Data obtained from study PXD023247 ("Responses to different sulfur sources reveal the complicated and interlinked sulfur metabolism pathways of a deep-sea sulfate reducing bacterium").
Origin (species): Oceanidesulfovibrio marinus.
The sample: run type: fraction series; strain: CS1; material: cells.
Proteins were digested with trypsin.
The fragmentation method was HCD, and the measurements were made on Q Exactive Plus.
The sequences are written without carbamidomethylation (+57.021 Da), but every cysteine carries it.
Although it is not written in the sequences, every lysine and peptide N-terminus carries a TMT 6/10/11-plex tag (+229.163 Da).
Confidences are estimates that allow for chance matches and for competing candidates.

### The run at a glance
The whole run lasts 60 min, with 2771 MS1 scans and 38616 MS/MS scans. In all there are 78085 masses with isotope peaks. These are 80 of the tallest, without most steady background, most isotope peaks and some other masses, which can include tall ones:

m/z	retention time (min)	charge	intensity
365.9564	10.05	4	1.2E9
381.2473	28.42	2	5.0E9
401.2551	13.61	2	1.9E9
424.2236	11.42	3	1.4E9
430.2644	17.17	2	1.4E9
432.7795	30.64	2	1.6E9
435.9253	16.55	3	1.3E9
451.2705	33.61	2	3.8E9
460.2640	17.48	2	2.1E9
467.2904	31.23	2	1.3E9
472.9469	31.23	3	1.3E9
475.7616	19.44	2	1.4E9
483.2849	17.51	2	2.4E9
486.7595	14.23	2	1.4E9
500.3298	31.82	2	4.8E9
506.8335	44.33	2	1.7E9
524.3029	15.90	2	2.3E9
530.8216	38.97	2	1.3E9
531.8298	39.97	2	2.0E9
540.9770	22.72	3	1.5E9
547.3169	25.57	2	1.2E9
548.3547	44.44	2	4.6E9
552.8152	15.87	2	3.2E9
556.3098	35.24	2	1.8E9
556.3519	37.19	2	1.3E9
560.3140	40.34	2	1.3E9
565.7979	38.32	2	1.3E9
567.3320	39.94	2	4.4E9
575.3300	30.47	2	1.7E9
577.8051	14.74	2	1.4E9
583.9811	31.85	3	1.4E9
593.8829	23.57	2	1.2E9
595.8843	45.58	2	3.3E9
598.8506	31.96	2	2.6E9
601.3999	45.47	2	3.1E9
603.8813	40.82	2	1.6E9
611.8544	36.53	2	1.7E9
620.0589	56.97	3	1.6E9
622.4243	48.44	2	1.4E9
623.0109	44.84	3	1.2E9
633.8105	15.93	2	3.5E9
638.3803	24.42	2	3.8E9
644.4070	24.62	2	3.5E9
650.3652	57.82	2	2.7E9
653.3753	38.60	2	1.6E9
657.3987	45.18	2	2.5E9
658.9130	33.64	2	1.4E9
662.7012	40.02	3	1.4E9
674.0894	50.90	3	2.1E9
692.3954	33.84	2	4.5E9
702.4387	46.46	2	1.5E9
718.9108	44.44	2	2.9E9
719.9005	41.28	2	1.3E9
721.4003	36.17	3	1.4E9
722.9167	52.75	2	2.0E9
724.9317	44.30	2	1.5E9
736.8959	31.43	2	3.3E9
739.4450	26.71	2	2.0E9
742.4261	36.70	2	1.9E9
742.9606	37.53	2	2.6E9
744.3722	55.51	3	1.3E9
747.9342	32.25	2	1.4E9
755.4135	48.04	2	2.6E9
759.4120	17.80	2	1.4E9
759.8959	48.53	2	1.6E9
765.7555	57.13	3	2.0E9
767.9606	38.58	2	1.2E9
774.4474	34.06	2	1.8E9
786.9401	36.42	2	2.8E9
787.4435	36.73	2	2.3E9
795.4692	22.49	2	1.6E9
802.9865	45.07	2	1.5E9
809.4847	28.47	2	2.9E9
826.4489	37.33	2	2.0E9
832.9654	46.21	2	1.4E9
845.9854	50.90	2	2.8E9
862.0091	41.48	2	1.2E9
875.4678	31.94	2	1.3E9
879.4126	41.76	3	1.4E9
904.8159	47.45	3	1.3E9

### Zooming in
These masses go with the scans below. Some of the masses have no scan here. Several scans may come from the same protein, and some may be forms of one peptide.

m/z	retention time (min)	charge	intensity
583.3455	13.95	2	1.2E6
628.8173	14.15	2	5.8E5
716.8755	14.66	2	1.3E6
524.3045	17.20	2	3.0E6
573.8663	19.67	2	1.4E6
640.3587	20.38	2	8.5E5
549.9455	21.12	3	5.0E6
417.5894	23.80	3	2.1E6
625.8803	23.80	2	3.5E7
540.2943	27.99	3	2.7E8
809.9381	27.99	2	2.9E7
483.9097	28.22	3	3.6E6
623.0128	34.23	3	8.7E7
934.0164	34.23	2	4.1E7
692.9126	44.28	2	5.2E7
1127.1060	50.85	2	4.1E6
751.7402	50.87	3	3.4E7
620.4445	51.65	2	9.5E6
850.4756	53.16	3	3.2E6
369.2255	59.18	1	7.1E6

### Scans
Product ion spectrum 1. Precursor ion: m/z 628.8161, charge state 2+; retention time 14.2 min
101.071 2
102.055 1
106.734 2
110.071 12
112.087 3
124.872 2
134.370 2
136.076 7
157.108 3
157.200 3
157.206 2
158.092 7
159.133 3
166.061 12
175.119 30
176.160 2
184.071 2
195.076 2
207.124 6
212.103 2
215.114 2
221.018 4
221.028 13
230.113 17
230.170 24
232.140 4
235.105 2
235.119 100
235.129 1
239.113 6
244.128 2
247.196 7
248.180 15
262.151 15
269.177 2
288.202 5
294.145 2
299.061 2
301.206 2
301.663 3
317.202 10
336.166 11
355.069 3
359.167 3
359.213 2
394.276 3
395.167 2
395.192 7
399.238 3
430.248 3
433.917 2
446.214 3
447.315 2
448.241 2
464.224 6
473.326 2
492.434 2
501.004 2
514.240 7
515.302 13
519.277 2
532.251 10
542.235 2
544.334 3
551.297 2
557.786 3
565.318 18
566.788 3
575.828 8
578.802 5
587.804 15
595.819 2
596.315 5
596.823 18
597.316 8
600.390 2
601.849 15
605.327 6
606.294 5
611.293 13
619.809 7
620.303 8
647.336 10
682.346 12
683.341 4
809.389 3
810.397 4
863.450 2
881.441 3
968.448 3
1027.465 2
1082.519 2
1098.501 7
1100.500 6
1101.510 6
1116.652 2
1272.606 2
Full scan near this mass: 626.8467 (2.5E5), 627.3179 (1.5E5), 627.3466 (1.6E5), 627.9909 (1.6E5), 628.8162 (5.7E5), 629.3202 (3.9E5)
Peak annotations: y1 at 175.119, y7 at 809.389, b1 at 317.202, b2 at 448.241, b3 at 519.277, b4 at 647.336, b5 at 810.397, b6 at 881.441, b8 at 1082.519, y1-18 at 157.108, y1-17 at 158.092, y3-17 at 359.167, y4-18(2+) at 215.114, precursor-18(2+) at 619.809, precursor-17(2+) at 620.303, immonium Q at 101.071, immonium R-17 at 112.087, immonium Y at 136.076, whole tag at 230.170
Ranked matches:
1) SMAQYASNR, probability 85%

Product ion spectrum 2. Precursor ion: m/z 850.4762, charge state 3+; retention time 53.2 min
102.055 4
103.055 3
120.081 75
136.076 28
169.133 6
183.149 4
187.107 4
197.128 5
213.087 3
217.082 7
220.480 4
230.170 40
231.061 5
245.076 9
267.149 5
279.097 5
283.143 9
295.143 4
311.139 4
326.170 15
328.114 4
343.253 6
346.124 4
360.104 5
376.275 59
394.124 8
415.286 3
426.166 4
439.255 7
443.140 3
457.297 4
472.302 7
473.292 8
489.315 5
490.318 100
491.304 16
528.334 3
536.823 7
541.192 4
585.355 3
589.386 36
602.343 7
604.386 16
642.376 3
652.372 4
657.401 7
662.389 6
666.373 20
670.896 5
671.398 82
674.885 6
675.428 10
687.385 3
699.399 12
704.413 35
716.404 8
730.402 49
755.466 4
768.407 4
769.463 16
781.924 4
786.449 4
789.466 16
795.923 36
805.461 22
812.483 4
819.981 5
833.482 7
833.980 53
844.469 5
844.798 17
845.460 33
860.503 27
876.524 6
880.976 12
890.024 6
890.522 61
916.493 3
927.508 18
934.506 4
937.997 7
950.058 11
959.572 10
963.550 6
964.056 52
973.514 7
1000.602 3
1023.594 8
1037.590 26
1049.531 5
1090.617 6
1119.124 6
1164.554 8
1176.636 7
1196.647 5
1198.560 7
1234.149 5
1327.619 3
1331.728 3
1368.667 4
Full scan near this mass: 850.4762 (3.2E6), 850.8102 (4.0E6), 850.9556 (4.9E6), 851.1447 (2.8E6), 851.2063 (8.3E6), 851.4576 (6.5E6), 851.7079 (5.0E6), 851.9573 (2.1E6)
Peak annotations: y1 at 376.275, y2 at 491.304, y3 at 604.386, y4 at 675.428, y5 at 789.466, y6 at 860.503, y7 at 959.572, y8 at 1090.617, b4(2+) at 472.302, b5(2+) at 536.823, b6(2+) at 602.343, b7 at 1331.728, b7(2+) at 666.373, b8(2+) at 730.402, b9(2+) at 795.923, b10(2+) at 845.460, b11(2+) at 880.976, b12(2+) at 937.997, b13(2+) at 973.514, y2-18 at 473.292, precursor-18(3+) at 844.469, precursor-17(3+) at 844.798, immonium E at 102.055, whole tag at 230.170
Ranked matches:
1) NKLEEMQQMVANAIDK, probability 98%
Probable second peptide in the scan: LNAGGGLDGKPVELFFYDDETDVNK (4+, m/z 850.95): b2 at 457.297, y2 at 490.318, b3 at 528.334, b4 at 585.355, y3 at 589.386, b5 at 642.376, b6 at 699.399, y4 at 704.413, y5 at 805.461, b7 at 812.483, b8 at 927.508, y6 at 934.506, y7 at 1049.531, y8 at 1164.554, y9 at 1327.619

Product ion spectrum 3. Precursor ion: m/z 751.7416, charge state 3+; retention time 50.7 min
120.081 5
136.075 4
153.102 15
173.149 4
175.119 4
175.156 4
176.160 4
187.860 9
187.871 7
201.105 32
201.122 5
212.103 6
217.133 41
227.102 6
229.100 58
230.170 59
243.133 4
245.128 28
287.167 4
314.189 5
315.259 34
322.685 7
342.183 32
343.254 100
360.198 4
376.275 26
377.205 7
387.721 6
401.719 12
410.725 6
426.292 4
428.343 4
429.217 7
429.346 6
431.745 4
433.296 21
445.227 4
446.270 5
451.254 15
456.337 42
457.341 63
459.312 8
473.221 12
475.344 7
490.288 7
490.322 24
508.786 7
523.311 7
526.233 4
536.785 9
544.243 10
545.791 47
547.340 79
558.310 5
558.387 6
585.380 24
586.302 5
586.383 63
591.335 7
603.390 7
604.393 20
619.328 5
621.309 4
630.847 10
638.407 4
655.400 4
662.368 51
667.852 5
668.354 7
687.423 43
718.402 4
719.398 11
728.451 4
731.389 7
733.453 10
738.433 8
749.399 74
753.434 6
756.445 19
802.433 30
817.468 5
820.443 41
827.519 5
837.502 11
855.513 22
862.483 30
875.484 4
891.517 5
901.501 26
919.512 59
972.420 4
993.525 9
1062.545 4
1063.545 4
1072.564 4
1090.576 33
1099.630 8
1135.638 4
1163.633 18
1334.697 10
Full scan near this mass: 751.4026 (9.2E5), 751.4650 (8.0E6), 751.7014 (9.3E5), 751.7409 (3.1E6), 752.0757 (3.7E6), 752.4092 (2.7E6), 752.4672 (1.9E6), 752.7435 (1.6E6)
Peak annotations: y1 at 376.275, y2 at 433.296, y3 at 490.322, y4 at 547.340, y6 at 749.399, y7 at 862.483, y7(2+) at 431.745, y8 at 993.525, y9 at 1090.576, y9(2+) at 545.791, y10(2+) at 619.328, y11 at 1334.697, y11(2+) at 667.852, b1 at 377.205, b2 at 490.288, b3 at 591.335, b4 at 662.368, b5 at 719.398, b6 at 820.443, b7 at 919.512, b9 at 1163.633, y5-18(2+) at 322.685, y6-18 at 731.389, y9-18 at 1072.564, y9-18(2+) at 536.785, b2-64 at 426.292, b5-64 at 655.400, b6-64 at 756.445, b6-18 at 802.433, b7-64 at 855.513, b7-18 at 901.501, b9-64 at 1099.630, a7 at 891.517, a9 at 1135.638, int(PFP) at 342.183, int(PMLS) at 429.217, int(PFPM) at 473.221, int(PMLSD) at 544.243, int(PFPML) at 586.302, immonium F at 120.081, whole tag at 230.170, y11(2+) 13C at 668.354
Ranked matches:
1) M(ox)ITAGTVPFPMLSDGGGK, probability 99%

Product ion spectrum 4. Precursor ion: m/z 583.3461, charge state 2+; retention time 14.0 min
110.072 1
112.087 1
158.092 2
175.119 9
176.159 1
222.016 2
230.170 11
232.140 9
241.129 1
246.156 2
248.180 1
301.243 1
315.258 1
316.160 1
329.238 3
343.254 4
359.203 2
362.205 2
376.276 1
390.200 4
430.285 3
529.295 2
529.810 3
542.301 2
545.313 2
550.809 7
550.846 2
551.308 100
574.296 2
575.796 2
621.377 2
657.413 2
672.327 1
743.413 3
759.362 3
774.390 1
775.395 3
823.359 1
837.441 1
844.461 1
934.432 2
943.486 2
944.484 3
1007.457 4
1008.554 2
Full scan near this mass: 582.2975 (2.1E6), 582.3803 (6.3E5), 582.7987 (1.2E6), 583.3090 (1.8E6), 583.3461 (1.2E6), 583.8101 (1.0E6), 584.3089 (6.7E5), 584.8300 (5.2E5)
Peak annotations: none made
Ranked matches: unknown

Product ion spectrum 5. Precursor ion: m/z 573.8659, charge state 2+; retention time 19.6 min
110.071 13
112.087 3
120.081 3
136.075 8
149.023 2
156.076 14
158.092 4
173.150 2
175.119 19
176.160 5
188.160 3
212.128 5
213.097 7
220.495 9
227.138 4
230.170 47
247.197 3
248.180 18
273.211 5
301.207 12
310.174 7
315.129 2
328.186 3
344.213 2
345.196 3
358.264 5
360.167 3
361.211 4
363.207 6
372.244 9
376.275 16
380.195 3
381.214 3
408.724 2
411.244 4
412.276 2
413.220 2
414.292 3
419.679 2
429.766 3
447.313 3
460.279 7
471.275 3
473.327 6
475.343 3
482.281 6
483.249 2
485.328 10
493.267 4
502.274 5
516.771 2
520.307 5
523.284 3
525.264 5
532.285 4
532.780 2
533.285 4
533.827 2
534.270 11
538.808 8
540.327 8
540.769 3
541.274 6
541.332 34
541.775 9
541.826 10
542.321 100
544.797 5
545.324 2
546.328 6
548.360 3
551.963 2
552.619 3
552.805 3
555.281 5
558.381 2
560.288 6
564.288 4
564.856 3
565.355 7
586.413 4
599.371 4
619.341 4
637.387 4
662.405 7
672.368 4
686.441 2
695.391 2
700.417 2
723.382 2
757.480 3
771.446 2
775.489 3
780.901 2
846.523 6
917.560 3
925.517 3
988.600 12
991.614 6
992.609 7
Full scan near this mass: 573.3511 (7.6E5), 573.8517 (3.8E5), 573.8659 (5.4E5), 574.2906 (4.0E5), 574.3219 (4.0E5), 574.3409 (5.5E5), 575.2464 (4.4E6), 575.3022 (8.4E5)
Peak annotations: y1 at 376.275, y2 at 447.313, y3 at 548.360, y5 at 775.489, y6 at 846.523, b1 at 301.207, b2 at 372.244, b4 at 599.371, b5 at 700.417, y1-18 at 358.264, y5-18 at 757.480, a1 at 273.211, precursor-18(2+) at 564.856, precursor-17(2+) at 565.355, whole tag at 230.170
Ranked matches:
1) AAVQTAK, probability 60%

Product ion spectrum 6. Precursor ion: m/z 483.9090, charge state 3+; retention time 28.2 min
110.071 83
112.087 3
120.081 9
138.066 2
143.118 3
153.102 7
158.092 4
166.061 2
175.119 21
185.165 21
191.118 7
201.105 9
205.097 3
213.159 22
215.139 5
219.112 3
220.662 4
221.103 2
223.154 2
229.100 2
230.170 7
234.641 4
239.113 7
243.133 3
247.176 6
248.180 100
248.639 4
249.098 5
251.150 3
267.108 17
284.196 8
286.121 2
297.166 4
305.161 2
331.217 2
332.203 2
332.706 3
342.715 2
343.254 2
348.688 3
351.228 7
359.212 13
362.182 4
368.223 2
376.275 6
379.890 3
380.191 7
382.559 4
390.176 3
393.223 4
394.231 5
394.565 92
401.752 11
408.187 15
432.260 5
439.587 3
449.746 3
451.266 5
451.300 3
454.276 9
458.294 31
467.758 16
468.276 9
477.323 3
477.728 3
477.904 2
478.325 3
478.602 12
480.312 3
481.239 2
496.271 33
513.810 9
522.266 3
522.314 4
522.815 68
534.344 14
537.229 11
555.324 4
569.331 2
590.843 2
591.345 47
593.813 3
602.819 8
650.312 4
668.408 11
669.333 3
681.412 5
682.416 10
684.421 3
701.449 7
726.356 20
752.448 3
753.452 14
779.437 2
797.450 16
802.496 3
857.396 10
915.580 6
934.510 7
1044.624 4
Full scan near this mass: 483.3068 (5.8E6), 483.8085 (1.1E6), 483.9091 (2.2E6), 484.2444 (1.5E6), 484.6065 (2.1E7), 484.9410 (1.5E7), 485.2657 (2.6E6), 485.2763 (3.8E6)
Peak annotations: y1 at 175.119, y3 at 393.223, y4 at 522.266, y5 at 669.333, y6 at 726.356, y7 at 857.396, y8(2+) at 477.728, b1 at 359.212, b2 at 496.271, b2(2+) at 248.639, b3(2+) at 297.166, y1-17 at 158.092, y2-17 at 305.161, a1 at 331.217, a2 at 468.276, precursor-18(3+) at 477.904, int(PMG) at 286.121, immonium H at 110.071, immonium R-17 at 112.087, immonium F at 120.081, whole tag at 230.170
Ranked matches:
1) EHPMGFEAFR, probability 99%

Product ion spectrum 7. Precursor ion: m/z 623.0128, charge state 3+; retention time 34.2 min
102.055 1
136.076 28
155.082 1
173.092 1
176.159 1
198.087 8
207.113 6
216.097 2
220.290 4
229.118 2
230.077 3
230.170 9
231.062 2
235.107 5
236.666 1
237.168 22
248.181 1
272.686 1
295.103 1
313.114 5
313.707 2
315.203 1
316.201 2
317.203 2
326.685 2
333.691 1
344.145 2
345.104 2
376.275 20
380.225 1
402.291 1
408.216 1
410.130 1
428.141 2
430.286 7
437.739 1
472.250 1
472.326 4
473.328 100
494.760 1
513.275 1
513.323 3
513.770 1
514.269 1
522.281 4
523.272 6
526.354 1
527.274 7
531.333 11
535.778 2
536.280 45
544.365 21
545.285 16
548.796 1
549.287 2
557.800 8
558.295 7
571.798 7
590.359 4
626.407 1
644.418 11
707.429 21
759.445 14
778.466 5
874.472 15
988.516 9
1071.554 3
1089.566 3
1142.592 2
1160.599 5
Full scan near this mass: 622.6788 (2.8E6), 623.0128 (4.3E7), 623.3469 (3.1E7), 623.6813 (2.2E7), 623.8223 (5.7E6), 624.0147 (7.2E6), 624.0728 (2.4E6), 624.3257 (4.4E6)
Peak annotations: y1 at 376.275, y2 at 473.328, y2(2+) at 237.168, y3 at 544.365, y3(2+) at 272.686, y4 at 707.429, y5 at 778.466, b1 at 317.203, b2 at 430.286, b3 at 531.333, b4 at 644.418, b5 at 759.445, b6 at 874.472, b7 at 988.516, b8 at 1089.566, b9 at 1160.599, y3-18 at 526.354, b3-18 at 513.323, b4-18 at 626.407, b8-18 at 1071.554, b9-18 at 1142.592, a2 at 402.291, int(TA-18) at 155.082, int(TA) at 173.092, int(NT-18) at 198.087, int(AY-28) at 207.113, int(NT) at 216.097, int(LD) at 229.118, int(DN) at 230.077, int(DD) at 231.062, int(AY) at 235.107, int(LDD) at 344.145, int(DDN) at 345.104, immonium Y at 136.076, whole tag at 230.170
Ranked matches:
1) SITLDDNTAYAPK, probability 99%

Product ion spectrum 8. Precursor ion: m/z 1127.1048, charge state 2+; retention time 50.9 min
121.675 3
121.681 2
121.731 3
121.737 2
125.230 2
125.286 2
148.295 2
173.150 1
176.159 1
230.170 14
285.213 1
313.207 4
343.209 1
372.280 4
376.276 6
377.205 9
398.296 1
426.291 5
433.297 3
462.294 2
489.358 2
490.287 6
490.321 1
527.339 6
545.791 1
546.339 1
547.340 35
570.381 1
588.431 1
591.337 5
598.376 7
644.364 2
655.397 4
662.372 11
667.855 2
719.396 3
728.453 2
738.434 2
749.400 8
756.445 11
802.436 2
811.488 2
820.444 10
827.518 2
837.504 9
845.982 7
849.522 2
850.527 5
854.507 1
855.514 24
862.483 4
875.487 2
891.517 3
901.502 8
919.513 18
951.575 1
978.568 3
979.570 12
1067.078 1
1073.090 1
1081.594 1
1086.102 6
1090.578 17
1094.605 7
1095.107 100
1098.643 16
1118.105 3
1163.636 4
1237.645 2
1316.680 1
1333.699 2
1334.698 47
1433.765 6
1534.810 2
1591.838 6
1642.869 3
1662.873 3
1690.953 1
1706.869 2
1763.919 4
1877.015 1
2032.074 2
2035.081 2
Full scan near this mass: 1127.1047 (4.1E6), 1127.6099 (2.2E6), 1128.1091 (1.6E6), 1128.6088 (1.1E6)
Same neutral mass as scan 3, in a different charge state and at about the same time. Shared peaks include scan 3's y3, y4, y6, y7, y9, y9(2+), y11 and y11(2+).
Peak annotations: y1 at 376.276, y2 at 433.297, y3 at 490.321, y4 at 547.340, y6 at 749.400, y7 at 862.483, y9 at 1090.578, y9(2+) at 545.791, y10 at 1237.645, y11 at 1334.698, y11(2+) at 667.855, y12 at 1433.765, y13 at 1534.810, y15 at 1662.873, y17 at 1877.015, b1 at 377.205, b2 at 490.287, b3 at 591.337, b4 at 662.372, b5 at 719.396, b6 at 820.444, b7 at 919.513, b9 at 1163.636, b13 at 1591.838, b14 at 1706.869, y11-18 at 1316.680, b2-64 at 426.291, b3-64 at 527.339, b4-64 at 598.376, b4-18 at 644.364, b5-64 at 655.397, b6-64 at 756.445, b6-18 at 802.436, b7-64 at 855.514, b7-18 at 901.502, b14-64 at 1642.869, a2 at 462.294, a7 at 891.517, precursor-64(2+) at 1095.107, precursor-18(2+) at 1118.105, whole tag at 230.170
Ranked matches:
1) M(ox)ITAGTVPFPMLSDGGGK, probability 99%

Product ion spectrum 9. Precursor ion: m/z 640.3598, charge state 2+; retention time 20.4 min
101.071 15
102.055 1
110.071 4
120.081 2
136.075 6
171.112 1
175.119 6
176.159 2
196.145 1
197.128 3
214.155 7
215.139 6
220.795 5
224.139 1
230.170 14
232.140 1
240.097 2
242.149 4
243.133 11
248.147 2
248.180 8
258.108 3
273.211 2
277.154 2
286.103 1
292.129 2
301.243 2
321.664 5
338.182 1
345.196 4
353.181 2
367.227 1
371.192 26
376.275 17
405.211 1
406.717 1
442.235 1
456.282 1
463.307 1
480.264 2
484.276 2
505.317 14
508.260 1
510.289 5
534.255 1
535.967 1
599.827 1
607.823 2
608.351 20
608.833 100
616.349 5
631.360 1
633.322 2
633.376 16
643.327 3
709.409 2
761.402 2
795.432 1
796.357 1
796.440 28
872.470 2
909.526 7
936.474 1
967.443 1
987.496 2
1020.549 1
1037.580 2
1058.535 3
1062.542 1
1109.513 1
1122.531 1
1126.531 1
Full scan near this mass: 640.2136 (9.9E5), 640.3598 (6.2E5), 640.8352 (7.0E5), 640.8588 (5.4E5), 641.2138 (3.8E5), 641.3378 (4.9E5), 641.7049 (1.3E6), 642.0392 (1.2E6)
Peak annotations: none made
Ranked matches: not identified

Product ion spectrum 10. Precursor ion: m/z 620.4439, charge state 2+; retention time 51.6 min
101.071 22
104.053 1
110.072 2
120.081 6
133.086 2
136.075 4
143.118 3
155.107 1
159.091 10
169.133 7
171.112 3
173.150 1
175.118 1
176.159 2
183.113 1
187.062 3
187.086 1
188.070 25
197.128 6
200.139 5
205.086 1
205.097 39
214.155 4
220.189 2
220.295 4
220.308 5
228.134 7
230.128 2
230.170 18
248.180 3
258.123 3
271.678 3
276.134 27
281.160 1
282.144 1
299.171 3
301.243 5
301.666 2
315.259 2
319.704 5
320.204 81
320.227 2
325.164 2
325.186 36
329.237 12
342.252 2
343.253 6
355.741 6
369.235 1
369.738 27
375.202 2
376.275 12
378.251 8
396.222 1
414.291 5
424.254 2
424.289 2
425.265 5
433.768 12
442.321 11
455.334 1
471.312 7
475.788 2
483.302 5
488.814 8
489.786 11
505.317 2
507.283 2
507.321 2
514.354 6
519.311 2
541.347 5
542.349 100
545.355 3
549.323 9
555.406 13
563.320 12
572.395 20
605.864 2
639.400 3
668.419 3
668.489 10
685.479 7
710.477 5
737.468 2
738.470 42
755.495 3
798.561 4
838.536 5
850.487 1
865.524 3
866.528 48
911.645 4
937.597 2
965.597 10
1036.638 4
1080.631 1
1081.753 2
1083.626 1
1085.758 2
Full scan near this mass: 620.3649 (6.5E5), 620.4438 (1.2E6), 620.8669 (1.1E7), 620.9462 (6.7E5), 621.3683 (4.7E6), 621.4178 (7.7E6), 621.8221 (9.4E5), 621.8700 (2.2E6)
Peak annotations: y1 at 376.275, y3 at 572.395, y4 at 685.479, y5 at 798.561, y6 at 911.645, b1 at 329.237, b2 at 442.321, b3 at 555.406, b4 at 668.489, a1 at 301.243, whole tag at 230.170
Ranked matches:
1) VLILPVK, probability 90%

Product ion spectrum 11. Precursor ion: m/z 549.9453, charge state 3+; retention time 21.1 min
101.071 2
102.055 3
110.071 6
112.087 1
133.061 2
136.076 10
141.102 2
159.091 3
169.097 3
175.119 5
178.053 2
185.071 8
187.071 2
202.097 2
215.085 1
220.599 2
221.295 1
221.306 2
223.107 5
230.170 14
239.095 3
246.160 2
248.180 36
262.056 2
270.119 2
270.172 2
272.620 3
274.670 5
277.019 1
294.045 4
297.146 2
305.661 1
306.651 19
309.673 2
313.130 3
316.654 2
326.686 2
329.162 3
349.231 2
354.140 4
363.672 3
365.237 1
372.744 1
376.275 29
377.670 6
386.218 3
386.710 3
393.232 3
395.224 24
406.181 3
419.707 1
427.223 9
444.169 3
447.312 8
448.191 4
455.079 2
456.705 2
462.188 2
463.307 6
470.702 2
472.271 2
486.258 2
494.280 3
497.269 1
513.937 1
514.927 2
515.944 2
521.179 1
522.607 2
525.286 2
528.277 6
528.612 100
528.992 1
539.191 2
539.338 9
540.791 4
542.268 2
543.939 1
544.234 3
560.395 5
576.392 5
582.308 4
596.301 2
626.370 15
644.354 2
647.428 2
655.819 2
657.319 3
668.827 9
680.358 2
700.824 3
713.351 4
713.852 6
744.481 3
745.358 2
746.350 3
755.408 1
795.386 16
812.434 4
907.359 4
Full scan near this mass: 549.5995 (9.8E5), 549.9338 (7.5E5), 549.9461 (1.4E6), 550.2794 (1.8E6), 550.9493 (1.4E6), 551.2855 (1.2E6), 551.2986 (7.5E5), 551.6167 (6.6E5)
Peak annotations: none made
Ranked matches: no peptide assigned

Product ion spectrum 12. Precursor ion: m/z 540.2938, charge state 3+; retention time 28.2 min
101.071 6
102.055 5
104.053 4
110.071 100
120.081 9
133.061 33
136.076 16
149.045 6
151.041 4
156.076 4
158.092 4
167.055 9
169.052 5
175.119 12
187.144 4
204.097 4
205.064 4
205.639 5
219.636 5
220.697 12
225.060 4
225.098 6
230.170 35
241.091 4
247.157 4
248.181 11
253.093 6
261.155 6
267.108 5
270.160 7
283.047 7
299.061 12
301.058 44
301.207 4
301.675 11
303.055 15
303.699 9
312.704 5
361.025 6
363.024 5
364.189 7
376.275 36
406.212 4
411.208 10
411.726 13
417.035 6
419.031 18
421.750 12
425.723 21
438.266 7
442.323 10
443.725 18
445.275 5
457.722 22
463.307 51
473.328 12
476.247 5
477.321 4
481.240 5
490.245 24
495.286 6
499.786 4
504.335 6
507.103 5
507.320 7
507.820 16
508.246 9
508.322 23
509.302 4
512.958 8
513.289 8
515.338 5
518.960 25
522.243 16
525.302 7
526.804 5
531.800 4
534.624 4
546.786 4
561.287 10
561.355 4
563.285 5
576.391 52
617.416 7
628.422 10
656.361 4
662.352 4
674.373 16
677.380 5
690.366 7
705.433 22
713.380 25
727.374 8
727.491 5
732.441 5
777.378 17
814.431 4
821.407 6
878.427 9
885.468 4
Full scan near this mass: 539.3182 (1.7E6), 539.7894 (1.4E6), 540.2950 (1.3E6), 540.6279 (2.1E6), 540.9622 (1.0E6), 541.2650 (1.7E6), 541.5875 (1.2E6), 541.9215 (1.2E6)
Peak annotations: y1 at 376.275, y2 at 463.307, y3 at 576.391, y4 at 705.433, y5(2+) at 421.750, b2 at 563.285, b3 at 662.352, b4 at 777.378, b5(2+) at 457.722, b6(2+) at 522.243, b4-64 at 713.380, precursor-64(3+) at 518.960, immonium E at 102.055, immonium M at 104.053, immonium H at 110.071, whole tag at 230.170
Ranked matches:
1) M(ox)WVDHELSK, probability 99%

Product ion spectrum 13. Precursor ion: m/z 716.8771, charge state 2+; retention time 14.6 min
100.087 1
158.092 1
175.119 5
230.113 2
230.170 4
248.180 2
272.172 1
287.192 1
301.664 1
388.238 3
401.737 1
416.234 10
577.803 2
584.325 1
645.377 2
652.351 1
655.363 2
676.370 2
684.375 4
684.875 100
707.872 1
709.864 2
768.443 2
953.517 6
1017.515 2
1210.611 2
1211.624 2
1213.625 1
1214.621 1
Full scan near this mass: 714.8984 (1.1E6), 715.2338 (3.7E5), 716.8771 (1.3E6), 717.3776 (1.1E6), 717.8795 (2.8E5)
Peak annotations: y1 at 175.119, y10 at 1017.515, b1 at 287.192, b2 at 416.234, b4 at 584.325, b5 at 655.363, b6 at 768.443, y1-17 at 158.092, y10-64 at 953.517, a2 at 388.238, precursor-64(2+) at 684.875, precursor-18(2+) at 707.872, whole tag at 230.170
Ranked matches:
1) GEPAAISGQAM(ox)R, probability 90%

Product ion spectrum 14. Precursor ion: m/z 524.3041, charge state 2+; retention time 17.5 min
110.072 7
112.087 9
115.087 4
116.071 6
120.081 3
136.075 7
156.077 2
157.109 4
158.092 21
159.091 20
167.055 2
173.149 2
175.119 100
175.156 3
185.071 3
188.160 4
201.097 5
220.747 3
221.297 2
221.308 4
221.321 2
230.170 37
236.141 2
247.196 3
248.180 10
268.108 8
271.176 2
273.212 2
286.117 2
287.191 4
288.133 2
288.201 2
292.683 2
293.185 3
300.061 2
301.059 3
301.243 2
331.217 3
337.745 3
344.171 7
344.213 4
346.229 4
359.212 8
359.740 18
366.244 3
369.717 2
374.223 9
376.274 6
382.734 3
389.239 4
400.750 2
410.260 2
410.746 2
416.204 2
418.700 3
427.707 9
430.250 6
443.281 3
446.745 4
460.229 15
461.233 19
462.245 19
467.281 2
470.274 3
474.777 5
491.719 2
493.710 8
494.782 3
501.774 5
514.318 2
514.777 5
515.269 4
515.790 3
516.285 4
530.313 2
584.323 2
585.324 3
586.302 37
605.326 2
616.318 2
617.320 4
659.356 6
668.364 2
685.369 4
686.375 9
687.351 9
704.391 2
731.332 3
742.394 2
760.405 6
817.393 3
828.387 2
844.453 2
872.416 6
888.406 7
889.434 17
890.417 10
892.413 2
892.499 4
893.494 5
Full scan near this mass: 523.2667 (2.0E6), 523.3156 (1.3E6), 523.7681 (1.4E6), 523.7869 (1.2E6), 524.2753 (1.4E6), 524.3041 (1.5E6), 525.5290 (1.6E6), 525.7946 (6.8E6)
Peak annotations: y1 at 175.119, y2 at 288.201, y5 at 605.326, y6 at 704.391, b1 at 344.213, b2 at 443.281, b3 at 530.313, b4 at 659.356, b5 at 760.405, y1-18 at 157.109, y1-17 at 158.092, y2-17 at 271.176, y6-18 at 686.375, b5-18 at 742.394, precursor-17(2+) at 515.790, immonium R-17 at 112.087, whole tag at 230.170
Ranked matches:
1) NVSETLR, probability 95%

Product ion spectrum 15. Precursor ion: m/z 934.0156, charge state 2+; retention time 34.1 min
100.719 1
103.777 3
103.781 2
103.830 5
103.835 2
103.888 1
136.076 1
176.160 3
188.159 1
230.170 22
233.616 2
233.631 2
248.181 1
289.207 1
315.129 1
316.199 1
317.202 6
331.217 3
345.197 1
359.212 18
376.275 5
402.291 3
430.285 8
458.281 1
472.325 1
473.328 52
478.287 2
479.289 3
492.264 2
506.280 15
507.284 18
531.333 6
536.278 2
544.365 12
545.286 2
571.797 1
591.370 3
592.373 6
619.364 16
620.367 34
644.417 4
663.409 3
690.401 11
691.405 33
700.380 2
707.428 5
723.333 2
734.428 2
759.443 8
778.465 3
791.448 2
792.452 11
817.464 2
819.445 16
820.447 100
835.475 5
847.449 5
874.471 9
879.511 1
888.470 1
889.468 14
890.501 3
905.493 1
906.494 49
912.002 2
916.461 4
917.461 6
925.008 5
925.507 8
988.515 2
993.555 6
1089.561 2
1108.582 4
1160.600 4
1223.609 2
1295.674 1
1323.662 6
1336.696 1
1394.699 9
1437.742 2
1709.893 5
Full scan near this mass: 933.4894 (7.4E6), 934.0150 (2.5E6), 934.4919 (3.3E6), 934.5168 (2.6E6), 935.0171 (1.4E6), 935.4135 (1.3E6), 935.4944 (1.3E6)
The same neutral mass as scan 7, in a different charge state and at about the same time. The peaks in common include that scan's b7, b8, b9, y1, y2, y3, y4 and y5.
Peak annotations: y1 at 376.275, y2 at 473.328, y3 at 544.365, y4 at 707.428, y5 at 778.465, y6 at 879.511, y7 at 993.555, y8 at 1108.582, y9 at 1223.609, y10 at 1336.696, y11 at 1437.742, b1 at 317.202, b2 at 430.285, b3 at 531.333, b4 at 644.417, b5 at 759.443, b6 at 874.471, b7 at 988.515, b8 at 1089.561, b9 at 1160.600, b10 at 1323.662, b11 at 1394.699, y4-17 at 690.401, a1 at 289.207, a2 at 402.291, a10 at 1295.674, precursor-18(2+) at 925.008, precursor-17(2+) at 925.507, immonium Y at 136.076, whole tag at 230.170
Ranked matches:
1) SITLDDNTAYAPK, probability 99%

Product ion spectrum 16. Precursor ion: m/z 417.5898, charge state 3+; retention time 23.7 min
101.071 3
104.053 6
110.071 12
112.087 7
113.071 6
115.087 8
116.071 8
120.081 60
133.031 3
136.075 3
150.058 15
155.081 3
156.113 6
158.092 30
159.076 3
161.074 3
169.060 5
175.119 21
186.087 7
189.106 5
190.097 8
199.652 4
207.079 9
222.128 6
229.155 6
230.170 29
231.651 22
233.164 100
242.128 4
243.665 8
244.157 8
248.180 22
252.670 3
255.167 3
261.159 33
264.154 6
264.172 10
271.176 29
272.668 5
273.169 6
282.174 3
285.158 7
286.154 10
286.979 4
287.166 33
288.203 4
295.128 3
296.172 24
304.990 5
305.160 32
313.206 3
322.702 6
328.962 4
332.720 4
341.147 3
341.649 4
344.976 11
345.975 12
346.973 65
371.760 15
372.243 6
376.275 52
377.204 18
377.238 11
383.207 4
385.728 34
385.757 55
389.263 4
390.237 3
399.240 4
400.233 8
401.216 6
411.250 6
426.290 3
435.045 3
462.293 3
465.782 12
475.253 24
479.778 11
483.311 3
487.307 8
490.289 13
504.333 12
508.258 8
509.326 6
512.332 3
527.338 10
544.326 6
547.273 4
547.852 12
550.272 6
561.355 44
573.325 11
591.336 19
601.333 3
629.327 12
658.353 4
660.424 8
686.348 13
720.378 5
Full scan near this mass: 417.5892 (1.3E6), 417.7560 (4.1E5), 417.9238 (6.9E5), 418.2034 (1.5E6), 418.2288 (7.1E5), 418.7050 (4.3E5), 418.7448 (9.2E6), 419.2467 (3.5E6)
Peak annotations: y1 at 376.275, y2 at 504.333, y2(2+) at 252.670, y3 at 561.355, y4 at 660.424, b1 at 377.204, b2 at 490.289, b3 at 591.336, y2-17 at 487.307, y2-17(2+) at 244.157, y3-17 at 544.326, y3-17(2+) at 272.668, b2-64 at 426.290, b3-64 at 527.338, b3-18 at 573.325, a2 at 462.293, immonium Q at 101.071, immonium M at 104.053, whole tag at 230.170
Ranked matches:
1) M(ox)ITVGQK, probability 99%

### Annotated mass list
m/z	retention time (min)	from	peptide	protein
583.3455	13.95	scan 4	not assigned	-
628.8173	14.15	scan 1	SMAQYASNR	Uncharacterized protein (A0ABX6NFX1)
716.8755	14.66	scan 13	GEPAAISGQAM(ox)R	dnaG
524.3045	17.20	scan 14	NVSETLR	Alkyl hydroperoxide reductase C (A0A6P1ZCI2)
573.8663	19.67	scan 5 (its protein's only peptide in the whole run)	AAVQTAK (uncertain)	BRO-like protein (A0ABX6NHV8), if the peptide is right (rests on one peptide)
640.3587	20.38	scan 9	not assigned	-
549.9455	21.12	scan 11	not assigned	-
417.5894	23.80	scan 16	M(ox)ITVGQK	Alkyl hydroperoxide reductase C (A0A6P1ZCI2)
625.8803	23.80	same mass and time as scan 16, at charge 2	M(ox)ITVGQK	Alkyl hydroperoxide reductase C (A0A6P1ZCI2)
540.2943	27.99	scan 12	M(ox)WVDHELSK	Alkyl hydroperoxide reductase C (A0A6P1ZCI2)
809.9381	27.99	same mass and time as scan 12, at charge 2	M(ox)WVDHELSK	Alkyl hydroperoxide reductase C (A0A6P1ZCI2)
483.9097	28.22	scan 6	EHPMGFEAFR	Uncharacterized protein (A0ABX6NFX1)
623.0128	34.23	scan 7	SITLDDNTAYAPK	PRC-barrel domain containing protein (A0ABX6NBU9)
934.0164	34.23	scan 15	SITLDDNTAYAPK	PRC-barrel domain containing protein (A0ABX6NBU9)
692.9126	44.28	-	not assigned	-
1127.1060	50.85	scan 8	M(ox)ITAGTVPFPMLSDGGGK	Alkyl hydroperoxide reductase C (A0A6P1ZCI2)
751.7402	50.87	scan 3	M(ox)ITAGTVPFPMLSDGGGK	Alkyl hydroperoxide reductase C (A0A6P1ZCI2)
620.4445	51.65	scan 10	VLILPVK	dnaG
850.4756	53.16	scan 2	NKLEEMQQMVANAIDK	PRC-barrel domain containing protein (A0ABX6NBU9)
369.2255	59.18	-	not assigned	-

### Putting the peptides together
- Scans 1 and 6: 2 peptides of Uncharacterized protein (E8L03_11435, A0ABX6NFX1). These scans cover residues 198-206 and 297-306 of its 314 residues.
- Scans 2, 7 and 15: 2 peptides of PRC-barrel domain containing protein (E8L03_03620, A0ABX6NBU9). These scans cover residues 135-147 and 175-190 of its 319 residues.
- Scans 3, 8, 12, 14 and 16: 4 peptides of Alkyl hydroperoxide reductase C (DQK91_16965, A0A6P1ZCI2). These scans cover residues 39-45, 119-145 and 186-192 of its 241 residues.
- Scans 10 and 13: 2 peptides of DNA primase (dnaG, A0A6P1ZJV9). These scans cover residues 334-340 and 438-449 of its 579 residues.